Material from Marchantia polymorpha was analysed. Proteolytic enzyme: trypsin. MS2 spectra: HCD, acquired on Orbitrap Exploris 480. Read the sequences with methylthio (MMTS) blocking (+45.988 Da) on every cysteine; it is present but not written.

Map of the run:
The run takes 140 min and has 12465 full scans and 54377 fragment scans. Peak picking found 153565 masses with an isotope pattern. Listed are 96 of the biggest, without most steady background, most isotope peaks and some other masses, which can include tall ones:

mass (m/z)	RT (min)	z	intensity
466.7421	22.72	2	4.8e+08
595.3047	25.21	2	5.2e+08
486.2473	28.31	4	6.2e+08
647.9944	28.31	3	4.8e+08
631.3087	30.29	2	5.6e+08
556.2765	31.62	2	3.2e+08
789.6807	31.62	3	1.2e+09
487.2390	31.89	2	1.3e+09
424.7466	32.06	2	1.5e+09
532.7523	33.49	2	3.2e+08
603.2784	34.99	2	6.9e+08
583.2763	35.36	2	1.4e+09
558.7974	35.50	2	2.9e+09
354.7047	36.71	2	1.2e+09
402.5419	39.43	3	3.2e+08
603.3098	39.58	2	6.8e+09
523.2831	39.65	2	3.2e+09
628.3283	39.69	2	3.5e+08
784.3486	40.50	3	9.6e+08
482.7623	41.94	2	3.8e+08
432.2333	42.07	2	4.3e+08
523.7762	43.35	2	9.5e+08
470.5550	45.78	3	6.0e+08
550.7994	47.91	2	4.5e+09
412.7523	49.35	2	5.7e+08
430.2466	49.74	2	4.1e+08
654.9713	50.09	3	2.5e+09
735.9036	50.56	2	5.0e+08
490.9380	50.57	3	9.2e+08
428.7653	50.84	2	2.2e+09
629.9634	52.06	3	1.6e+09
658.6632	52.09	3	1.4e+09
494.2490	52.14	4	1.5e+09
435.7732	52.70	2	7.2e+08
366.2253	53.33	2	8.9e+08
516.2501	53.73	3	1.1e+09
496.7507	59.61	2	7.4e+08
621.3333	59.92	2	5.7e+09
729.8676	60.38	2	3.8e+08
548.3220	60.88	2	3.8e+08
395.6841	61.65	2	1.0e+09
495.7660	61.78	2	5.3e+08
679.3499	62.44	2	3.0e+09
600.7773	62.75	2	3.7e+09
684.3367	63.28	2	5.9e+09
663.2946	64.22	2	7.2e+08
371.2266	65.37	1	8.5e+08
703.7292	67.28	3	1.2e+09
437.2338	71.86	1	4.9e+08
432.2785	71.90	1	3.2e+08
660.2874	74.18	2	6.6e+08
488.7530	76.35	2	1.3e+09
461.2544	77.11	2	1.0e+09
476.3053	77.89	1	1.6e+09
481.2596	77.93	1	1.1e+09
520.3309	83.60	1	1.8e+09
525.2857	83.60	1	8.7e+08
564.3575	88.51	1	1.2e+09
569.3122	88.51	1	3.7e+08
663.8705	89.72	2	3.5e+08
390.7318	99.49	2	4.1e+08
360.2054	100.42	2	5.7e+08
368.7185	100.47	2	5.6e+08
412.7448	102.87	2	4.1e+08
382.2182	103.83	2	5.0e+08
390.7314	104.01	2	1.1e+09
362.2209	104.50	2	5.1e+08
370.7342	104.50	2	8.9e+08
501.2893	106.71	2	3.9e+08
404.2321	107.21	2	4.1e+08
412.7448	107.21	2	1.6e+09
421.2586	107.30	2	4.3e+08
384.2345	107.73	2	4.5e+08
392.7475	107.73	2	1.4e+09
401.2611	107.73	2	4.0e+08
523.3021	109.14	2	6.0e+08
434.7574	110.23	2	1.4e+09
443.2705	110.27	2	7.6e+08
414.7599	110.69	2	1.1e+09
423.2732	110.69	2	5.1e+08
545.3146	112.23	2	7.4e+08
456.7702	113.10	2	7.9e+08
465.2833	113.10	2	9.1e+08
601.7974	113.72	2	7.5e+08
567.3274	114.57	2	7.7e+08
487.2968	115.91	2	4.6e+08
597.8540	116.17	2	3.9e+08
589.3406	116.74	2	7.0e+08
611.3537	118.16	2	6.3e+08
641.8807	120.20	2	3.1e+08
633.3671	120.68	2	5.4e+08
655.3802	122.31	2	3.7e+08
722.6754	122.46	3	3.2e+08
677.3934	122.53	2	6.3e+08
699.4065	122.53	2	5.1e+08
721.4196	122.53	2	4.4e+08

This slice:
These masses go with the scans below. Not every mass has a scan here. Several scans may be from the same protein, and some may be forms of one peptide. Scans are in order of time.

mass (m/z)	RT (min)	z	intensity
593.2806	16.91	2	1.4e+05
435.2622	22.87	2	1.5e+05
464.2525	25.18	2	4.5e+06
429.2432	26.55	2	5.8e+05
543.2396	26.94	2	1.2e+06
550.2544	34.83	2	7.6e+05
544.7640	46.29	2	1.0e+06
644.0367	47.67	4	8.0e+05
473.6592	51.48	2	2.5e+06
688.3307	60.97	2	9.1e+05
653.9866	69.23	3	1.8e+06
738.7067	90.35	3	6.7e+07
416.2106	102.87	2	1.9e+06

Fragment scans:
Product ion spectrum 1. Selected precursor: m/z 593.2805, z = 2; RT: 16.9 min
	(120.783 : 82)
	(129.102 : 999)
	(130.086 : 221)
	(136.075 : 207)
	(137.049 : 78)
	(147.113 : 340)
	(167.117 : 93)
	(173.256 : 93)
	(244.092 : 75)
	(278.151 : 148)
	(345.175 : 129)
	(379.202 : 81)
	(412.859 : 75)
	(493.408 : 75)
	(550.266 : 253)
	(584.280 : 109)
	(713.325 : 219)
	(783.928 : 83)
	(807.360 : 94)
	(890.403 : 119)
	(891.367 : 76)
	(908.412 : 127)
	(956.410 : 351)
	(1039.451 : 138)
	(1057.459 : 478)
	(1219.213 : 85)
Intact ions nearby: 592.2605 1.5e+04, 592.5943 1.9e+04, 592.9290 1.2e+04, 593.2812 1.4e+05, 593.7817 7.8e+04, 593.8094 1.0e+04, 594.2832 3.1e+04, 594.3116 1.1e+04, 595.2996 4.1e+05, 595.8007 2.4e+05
Peaks accounted for: 147.113 is y1+ +K; 278.151 is y2+ +M; 379.202 is y3+ +T; 550.266 is y5+ +GN; 713.325 is y6+ +Y; 956.410 is y8+ +DQ; 1057.459 is y9+ +T; 345.175 is b3+ +KTD; 807.360 is b7+; 908.412 is b8+ +T; 1039.451 is b9+ +M; 129.102 is y1-H2O+; 130.086 is y1-NH3+; 890.403 is b8-H2O+; 891.367 is b8-NH3+; 584.280 is precursor-H2O++; 244.092 is internal DQ; 136.075 is imm(Y)
First choice: KTDQYGNTMK
Estimated probability: 99%
Not ruled out: none found

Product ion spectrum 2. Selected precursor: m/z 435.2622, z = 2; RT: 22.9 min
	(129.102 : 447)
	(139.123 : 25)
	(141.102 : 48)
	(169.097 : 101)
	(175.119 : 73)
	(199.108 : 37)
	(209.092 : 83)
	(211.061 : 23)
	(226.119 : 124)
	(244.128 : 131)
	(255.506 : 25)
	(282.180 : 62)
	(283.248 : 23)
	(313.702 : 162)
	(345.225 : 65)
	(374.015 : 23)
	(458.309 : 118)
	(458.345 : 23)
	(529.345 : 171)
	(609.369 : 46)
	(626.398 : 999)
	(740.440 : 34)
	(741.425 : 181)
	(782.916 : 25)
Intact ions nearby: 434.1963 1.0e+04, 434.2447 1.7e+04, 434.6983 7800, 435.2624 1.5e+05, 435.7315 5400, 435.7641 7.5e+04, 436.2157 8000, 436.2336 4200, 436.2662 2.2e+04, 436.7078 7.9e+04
Peaks accounted for: 175.119 is y1+ +R; 345.225 is y3+ +VA; 458.309 is y4+ +L; 529.345 is y5+ +A; 626.398 is y6+ +P; 313.702 is y6++; 741.425 is y7+ +D; 244.128 is b2+ +KD; 609.369 is y6-NH3+; 226.119 is b2-H2O+; 141.102 is internal PA-CO; 169.097 is internal PA; 282.180 is internal PAL
First choice: KDPALVAR
Estimated probability: 99%
Not ruled out: none found

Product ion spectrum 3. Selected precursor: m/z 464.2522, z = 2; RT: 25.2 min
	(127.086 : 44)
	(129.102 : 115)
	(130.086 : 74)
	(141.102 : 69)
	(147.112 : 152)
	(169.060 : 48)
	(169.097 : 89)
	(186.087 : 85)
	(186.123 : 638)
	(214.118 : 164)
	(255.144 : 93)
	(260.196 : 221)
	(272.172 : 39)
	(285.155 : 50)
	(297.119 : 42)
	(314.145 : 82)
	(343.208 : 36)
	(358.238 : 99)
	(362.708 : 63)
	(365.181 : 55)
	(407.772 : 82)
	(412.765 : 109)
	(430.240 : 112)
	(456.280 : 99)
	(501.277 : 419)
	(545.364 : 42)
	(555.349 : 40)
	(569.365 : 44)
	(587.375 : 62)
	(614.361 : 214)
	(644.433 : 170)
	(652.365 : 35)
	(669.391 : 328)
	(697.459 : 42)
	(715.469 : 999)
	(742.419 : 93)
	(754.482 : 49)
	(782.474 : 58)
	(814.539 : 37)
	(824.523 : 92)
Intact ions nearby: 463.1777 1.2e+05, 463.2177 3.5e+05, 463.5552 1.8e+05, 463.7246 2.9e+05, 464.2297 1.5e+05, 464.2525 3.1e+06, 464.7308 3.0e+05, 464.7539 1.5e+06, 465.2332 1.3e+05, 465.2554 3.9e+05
Peaks accounted for: 272.172 is y2+ +PR; 343.208 is y3+ +A; 430.240 is y4+ +S; 501.277 is y5+ +A; 614.361 is y6+ +I; 742.419 is y7+ +Q; 186.087 is b2+ +AN; 314.145 is b3+ +Q; 255.144 is y2-NH3+; 362.708 is y7-H2O++; 169.060 is b2-NH3+; 297.119 is b3-NH3+
First choice: ANQIASAPR
Estimated probability: 99%
Not ruled out: none found

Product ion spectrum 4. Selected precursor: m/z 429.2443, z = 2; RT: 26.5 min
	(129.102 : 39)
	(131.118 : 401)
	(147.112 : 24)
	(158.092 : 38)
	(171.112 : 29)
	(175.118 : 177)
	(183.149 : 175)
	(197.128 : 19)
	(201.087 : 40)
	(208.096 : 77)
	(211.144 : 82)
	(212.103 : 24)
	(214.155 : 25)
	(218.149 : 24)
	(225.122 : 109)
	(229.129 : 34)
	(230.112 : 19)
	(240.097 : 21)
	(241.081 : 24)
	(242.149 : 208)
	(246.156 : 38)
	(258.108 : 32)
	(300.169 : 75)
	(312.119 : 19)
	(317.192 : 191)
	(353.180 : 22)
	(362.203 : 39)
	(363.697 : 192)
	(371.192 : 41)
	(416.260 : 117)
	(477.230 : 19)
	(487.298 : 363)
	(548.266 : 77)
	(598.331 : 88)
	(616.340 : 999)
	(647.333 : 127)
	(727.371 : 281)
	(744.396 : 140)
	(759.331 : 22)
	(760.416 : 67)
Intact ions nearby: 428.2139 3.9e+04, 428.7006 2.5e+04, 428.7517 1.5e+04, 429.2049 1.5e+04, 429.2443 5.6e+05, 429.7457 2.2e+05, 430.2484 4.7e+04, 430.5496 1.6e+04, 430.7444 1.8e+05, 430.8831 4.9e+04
Peaks accounted for: 175.118 is y1+ +R; 246.156 is y2+ +A; 317.192 is y3+ +A; 416.260 is y4+ +V; 487.298 is y5+ +A; 616.340 is y6+ +E; 744.396 is y7+ +Q; 242.149 is b2+ +LQ; 371.192 is b3+ +E; 158.092 is y1-NH3+; 229.129 is y2-NH3+; 300.169 is y3-NH3+; 598.331 is y6-H2O+; 727.371 is y7-NH3+; 363.697 is y7-H2O++; 225.122 is b2-NH3+; 353.180 is b3-H2O+; 214.155 is a2+; 171.112 is internal AV; 201.087 is internal EA; 230.112 is internal QE-CO; 240.097 is internal QE-H2O; 258.108 is internal QE
First choice: LQEAVAAR
Estimated probability: 99%
Not ruled out: none found

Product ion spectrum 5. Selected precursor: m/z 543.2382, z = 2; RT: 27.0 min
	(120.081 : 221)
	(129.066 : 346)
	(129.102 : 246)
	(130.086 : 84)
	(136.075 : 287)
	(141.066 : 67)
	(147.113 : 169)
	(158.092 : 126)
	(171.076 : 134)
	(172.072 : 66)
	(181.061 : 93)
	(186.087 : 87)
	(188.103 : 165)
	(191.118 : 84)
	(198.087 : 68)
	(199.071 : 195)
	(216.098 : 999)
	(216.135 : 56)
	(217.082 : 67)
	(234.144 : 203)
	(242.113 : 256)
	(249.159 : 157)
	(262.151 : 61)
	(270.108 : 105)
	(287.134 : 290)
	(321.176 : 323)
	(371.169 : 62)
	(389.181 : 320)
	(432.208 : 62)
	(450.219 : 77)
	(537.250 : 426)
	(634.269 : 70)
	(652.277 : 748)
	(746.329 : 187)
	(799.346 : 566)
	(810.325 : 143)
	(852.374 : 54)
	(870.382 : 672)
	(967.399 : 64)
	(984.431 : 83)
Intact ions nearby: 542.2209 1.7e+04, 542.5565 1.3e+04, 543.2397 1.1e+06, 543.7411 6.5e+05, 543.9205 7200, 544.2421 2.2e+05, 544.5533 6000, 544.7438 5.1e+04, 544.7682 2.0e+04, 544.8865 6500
Peaks accounted for: 147.113 is y1+ +K; 234.144 is y2+ +S; 321.176 is y3+ +S; 450.219 is y4+ +E; 537.250 is y5+ +S; 652.277 is y6+ +D; 799.346 is y7+ +F; 870.382 is y8+ +A; 984.431 is y9+ +N; 216.098 is b2+ +TN; 287.134 is b3+ +A; 129.102 is y1-H2O+; 130.086 is y1-NH3+; 216.135 is y2-H2O+; 432.208 is y4-H2O+; 634.269 is y6-H2O+; 852.374 is y8-H2O+; 967.399 is y9-NH3+; 198.087 is b2-H2O+; 199.071 is b2-NH3+; 270.108 is b3-NH3+; 188.103 is a2+; 158.092 is internal NA-CO; 186.087 is internal NA; 217.082 is internal SE; 120.081 is imm(F)
First choice: TNAFDSESSK
Estimated probability: 99%
Not ruled out: none found

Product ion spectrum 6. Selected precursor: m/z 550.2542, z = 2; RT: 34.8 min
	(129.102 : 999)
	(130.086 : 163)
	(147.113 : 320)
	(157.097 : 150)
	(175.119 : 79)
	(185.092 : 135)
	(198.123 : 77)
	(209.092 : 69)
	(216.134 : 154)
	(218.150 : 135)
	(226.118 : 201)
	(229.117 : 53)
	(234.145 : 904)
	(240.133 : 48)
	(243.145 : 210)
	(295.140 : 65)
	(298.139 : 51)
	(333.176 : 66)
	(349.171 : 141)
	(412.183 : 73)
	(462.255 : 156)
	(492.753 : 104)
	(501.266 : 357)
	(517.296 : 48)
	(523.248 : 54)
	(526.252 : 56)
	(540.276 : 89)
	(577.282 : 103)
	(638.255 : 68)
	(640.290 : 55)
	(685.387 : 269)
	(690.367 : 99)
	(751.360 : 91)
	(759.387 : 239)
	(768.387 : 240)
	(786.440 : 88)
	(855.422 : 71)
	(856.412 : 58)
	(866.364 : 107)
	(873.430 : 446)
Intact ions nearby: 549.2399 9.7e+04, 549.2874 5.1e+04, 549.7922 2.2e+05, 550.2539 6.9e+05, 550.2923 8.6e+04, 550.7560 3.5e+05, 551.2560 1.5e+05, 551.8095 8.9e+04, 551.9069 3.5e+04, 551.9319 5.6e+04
Peaks accounted for: 147.113 is y1+ +K; 234.145 is y2+ +S; 349.171 is y3+ +D; 462.255 is y4+ +L; 577.282 is y5+ +D; 690.367 is y6+ +L; 243.145 is b2+ +KN; 638.255 is b5+ +S(ph)LD; 866.364 is b7+ +LD; 129.102 is y1-H2O+; 130.086 is y1-NH3+; 216.134 is y2-H2O+; 759.387 is y7-H3PO4+; 873.430 is y8-H3PO4+; 226.118 is b2-NH3+; 540.276 is b5-H3PO4+; 768.387 is b7-H3PO4+; 855.422 is b8-H3PO4+; 501.266 is precursor-H3PO4++; 229.117 is internal LD
First choice: KNS(ph)LDLDSK
Estimated probability: 99%
Not ruled out: none found

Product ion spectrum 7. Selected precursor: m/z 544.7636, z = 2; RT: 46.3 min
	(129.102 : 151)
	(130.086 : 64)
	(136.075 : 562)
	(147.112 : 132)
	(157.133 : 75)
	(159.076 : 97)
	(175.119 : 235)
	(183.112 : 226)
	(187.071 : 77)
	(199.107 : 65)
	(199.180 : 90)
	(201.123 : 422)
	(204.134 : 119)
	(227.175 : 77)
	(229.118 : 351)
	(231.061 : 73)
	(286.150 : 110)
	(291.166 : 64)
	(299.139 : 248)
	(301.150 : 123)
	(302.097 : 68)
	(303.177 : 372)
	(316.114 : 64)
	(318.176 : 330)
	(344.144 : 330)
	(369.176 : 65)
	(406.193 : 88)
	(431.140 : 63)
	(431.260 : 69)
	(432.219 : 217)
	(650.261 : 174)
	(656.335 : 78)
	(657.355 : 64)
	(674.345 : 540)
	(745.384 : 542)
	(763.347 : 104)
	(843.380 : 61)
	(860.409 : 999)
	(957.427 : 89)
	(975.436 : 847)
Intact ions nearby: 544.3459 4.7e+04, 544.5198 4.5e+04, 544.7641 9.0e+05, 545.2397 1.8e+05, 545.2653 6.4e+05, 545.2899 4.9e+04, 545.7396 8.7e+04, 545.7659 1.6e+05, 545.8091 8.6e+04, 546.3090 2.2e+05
Peaks accounted for: 175.119 is y1+ +R; 303.177 is y2+ +Q; 432.219 is y3+ +E; 674.345 is y5+ +EL; 745.384 is y6+ +A; 860.409 is y7+ +D; 975.436 is y8+ +D; 229.118 is b2+ +LD; 344.144 is b3+ +D; 286.150 is y2-NH3+; 656.335 is y5-H2O+; 843.380 is y7-NH3+; 957.427 is y8-H2O+; 201.123 is a2+; 159.076 is internal DA-CO; 187.071 is internal DA; 231.061 is internal DD; 302.097 is internal DDA; 316.114 is internal DAE; 431.140 is internal DDAE
First choice: LDDAELEQR
Estimated probability: 99%
Not ruled out: none found

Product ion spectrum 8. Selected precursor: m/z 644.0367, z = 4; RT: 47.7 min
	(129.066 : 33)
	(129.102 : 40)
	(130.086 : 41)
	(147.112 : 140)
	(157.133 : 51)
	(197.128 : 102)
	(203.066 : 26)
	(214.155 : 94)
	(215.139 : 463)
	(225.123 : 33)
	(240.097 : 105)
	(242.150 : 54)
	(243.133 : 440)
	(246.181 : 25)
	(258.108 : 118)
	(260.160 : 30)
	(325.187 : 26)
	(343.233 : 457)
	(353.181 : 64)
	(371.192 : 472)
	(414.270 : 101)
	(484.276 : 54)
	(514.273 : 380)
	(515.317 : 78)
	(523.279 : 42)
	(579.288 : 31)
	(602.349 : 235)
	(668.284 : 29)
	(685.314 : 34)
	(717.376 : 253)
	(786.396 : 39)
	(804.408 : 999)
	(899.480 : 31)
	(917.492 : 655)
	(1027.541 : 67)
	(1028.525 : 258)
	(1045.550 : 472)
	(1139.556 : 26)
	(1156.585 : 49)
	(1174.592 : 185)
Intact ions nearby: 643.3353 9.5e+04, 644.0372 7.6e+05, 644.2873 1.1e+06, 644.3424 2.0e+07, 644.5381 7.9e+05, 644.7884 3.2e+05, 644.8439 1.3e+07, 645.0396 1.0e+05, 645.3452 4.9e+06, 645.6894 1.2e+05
Peaks accounted for: none made
First choice: unidentified

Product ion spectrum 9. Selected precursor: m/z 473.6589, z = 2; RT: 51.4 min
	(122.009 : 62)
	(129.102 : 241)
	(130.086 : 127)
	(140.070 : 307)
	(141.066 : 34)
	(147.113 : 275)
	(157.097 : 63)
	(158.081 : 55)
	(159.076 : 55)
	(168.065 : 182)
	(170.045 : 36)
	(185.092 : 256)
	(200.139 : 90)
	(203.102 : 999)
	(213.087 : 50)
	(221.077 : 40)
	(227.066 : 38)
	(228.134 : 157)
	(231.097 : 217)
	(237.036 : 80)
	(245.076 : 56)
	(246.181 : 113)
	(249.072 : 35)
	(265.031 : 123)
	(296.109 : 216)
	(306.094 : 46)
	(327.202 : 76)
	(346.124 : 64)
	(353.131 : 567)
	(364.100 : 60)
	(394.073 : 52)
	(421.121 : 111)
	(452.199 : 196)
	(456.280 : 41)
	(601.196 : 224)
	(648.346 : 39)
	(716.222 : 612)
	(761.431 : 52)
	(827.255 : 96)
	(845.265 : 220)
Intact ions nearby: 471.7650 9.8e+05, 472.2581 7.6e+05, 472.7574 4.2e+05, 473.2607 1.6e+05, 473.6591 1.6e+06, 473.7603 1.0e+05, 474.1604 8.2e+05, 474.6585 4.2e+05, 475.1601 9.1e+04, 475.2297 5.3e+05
Peaks accounted for: 147.113 is y1+ +K; 296.109 is y2+ +C; 353.131 is y3+ +G; 452.199 is y4+ +V; 601.196 is y5+ +C; 716.222 is y6+ +D; 845.265 is y7+ +E; 231.097 is b2+ +TE; 346.124 is b3+ +D; 129.102 is y1-H2O+; 130.086 is y1-NH3+; 827.255 is y7-H2O+; 213.087 is b2-H2O+; 203.102 is a2+; 157.097 is internal VG; 221.077 is internal CV-CO; 227.066 is internal ED-H2O; 237.036 is internal DC-CO; 245.076 is internal ED; 249.072 is internal CV; 265.031 is internal DC; 306.094 is internal CVG; 364.100 is internal DCV; 394.073 is internal EDC; 421.121 is internal DCVG
First choice: TEDCVGCK
Estimated probability: 99%
Not ruled out: none found

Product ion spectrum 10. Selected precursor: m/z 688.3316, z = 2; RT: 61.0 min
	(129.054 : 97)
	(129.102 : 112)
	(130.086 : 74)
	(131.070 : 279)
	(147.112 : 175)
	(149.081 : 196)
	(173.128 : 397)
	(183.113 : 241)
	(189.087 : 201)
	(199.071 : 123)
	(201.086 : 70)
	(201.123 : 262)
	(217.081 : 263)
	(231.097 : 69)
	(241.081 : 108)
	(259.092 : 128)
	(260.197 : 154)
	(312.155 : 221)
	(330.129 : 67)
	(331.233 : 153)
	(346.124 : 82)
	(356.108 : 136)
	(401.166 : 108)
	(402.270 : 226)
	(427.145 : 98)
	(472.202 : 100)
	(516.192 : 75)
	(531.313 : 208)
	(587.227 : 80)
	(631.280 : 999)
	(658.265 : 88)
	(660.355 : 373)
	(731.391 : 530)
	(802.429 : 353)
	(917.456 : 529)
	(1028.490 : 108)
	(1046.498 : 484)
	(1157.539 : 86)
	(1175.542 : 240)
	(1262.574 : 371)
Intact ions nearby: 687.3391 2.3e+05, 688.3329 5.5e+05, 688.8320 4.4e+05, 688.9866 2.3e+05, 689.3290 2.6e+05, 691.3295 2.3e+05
Peaks accounted for: 147.112 is y1+ +K; 260.197 is y2+ +L; 331.233 is y3+ +A; 402.270 is y4+ +A; 531.313 is y5+ +E; 660.355 is y6+ +E; 731.391 is y7+ +A; 802.429 is y8+ +A; 917.456 is y9+ +D; 1046.498 is y10+ +E; 1175.542 is y11+ +E; 1262.574 is y12+ +S; 201.123 is b2+ +LS; 129.102 is y1-H2O+; 130.086 is y1-NH3+; 1028.490 is y10-H2O+; 1157.539 is y11-H2O+; 183.113 is b2-H2O+; 312.155 is b3-H2O+; 173.128 is a2+; 189.087 is internal SE-CO; 199.071 is internal SE-H2O; 201.086 is internal AE; 217.081 is internal SE; 231.097 is internal EE-CO; 241.081 is internal EE-H2O; 259.092 is internal EE; 330.129 is internal AEE; 346.124 is internal SEE; 401.166 is internal AAEE
First choice: LSEEDAAEEAALK
Estimated probability: 99%
Not ruled out: none found

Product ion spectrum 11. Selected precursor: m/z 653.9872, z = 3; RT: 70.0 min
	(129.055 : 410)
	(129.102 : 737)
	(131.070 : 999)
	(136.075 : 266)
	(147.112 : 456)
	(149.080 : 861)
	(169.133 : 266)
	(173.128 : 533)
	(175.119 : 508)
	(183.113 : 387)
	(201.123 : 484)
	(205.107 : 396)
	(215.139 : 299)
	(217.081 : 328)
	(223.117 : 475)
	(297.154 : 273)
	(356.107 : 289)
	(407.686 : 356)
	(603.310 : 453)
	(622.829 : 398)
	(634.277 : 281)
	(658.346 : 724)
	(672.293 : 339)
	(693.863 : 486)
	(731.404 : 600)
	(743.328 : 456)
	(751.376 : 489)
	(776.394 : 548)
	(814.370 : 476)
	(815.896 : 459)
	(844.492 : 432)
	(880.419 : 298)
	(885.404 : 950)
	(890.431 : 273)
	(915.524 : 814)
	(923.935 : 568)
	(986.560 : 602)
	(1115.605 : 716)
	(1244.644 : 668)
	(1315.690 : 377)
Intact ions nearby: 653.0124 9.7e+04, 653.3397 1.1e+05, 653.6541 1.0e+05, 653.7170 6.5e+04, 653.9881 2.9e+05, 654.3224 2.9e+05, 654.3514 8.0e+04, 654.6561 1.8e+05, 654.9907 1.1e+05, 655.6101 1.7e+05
Against scan 10, the neutral mass is about 584.29 Da heavier. Recurring here: that scan's b2+. Moved by the same mass: that scan's y1+ to 731.404 (y6+ here), y2+ to 844.492 (y7+ here), y3+ to 915.524 (y8+ here), y4+ to 986.560 (y9+ here), y5+ to 1115.605 (y10+ here).
Peaks accounted for: 175.119 is y1+ +R; 603.310 is y5+; 731.404 is y6+ +K; 844.492 is y7+ +L; 915.524 is y8+ +A; 986.560 is y9+ +A; 1115.605 is y10+ +E; 1244.644 is y11+ +E; 622.829 is y11++; 1315.690 is y12+ +A; 658.346 is y12++; 693.863 is y13++ +A; 751.376 is y14++ +D; 815.896 is y15++ +E; 880.419 is y16++ +E; 923.935 is y17++ +S; 201.123 is b2+ +LS; 183.113 is b2-H2O+; 173.128 is a2+; 217.081 is internal SE
First choice: LSEEDAAEEAALKEEAVR
Estimated probability: 99%
Not ruled out: none found

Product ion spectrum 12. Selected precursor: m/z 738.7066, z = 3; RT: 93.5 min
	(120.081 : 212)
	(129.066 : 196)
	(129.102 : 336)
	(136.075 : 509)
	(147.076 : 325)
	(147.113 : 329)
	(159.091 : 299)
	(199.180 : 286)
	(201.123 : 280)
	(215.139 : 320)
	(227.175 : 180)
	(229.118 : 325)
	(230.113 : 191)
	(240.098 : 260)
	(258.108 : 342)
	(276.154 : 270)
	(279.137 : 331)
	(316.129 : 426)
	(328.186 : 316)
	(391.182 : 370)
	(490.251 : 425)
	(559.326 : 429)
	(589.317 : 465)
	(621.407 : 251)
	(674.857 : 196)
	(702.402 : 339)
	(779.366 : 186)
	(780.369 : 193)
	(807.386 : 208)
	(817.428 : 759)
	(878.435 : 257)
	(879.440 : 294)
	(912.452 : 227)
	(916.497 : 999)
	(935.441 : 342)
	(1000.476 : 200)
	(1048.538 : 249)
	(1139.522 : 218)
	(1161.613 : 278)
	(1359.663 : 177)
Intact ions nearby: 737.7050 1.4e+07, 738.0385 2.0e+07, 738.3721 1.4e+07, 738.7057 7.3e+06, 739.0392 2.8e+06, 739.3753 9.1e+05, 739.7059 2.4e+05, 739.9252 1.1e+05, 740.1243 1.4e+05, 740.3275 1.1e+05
Peaks accounted for: 147.113 is y1+ +K; 276.154 is y2+ +E; 391.182 is y3+ +D; 490.251 is y4+ +V; 589.317 is y5+ +V; 702.402 is y6+ +I; 817.428 is y7+ +D; 916.497 is y8+ +V; 129.066 is b2+ +GA; 258.108 is b3+ +E; 129.102 is y1-H2O+; 240.098 is b3-H2O+; 230.113 is a3+; 328.186 is internal VDI
First choice: GAEQETLQNGNGVVDIVVDEK
Estimated probability: 90%
Not ruled out: none found

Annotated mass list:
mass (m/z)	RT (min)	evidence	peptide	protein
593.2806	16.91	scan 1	KTDQYGNTMK	Chromatin-remodeling ATPase INO80 (A0A176VCC5)
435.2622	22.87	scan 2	KDPALVAR	Chromatin-remodeling ATPase INO80 (A0A176VCC5)
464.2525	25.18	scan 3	ANQIASAPR	psaC
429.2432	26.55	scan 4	LQEAVAAR	Chromatin-remodeling ATPase INO80 (A0A176VCC5)
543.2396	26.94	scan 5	TNAFDSESSK	Chromatin-remodeling ATPase INO80 (A0A176VCC5)
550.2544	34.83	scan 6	KNS(ph)LDLDSK	Chromatin-remodeling ATPase INO80 (A0A176VCC5)
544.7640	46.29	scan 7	LDDAELEQR	Chromatin-remodeling ATPase INO80 (A0A176VCC5)
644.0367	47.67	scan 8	no label	-
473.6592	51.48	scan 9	TEDCVGCK	psaC
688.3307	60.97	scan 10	LSEEDAAEEAALK	Chromatin-remodeling ATPase INO80 (A0A176VCC5)
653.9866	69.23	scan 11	LSEEDAAEEAALKEEAVR	Chromatin-remodeling ATPase INO80 (A0A176VCC5)
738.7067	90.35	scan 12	GAEQETLQNGNGVVDIVVDEK	Uncharacterized protein (A0A176W438)
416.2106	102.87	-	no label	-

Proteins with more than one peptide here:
- Scans 1, 2, 4, 5, 6, 7, 10 and 11: 8 peptides of Chromatin-remodeling ATPase INO80 (AXG93_163s1330, A0A176VCC5). These scans cover residues 153-160, 209-218, 424-431, 591-608, 621-630, 1507-1515 and 1785-1793 of its 1840 residues.
- Scans 3 and 9: 2 peptides of Photosystem I iron-sulfur center (psaC, A0A2Z6DT94). These scans cover residues 36-52 of its 81 residues.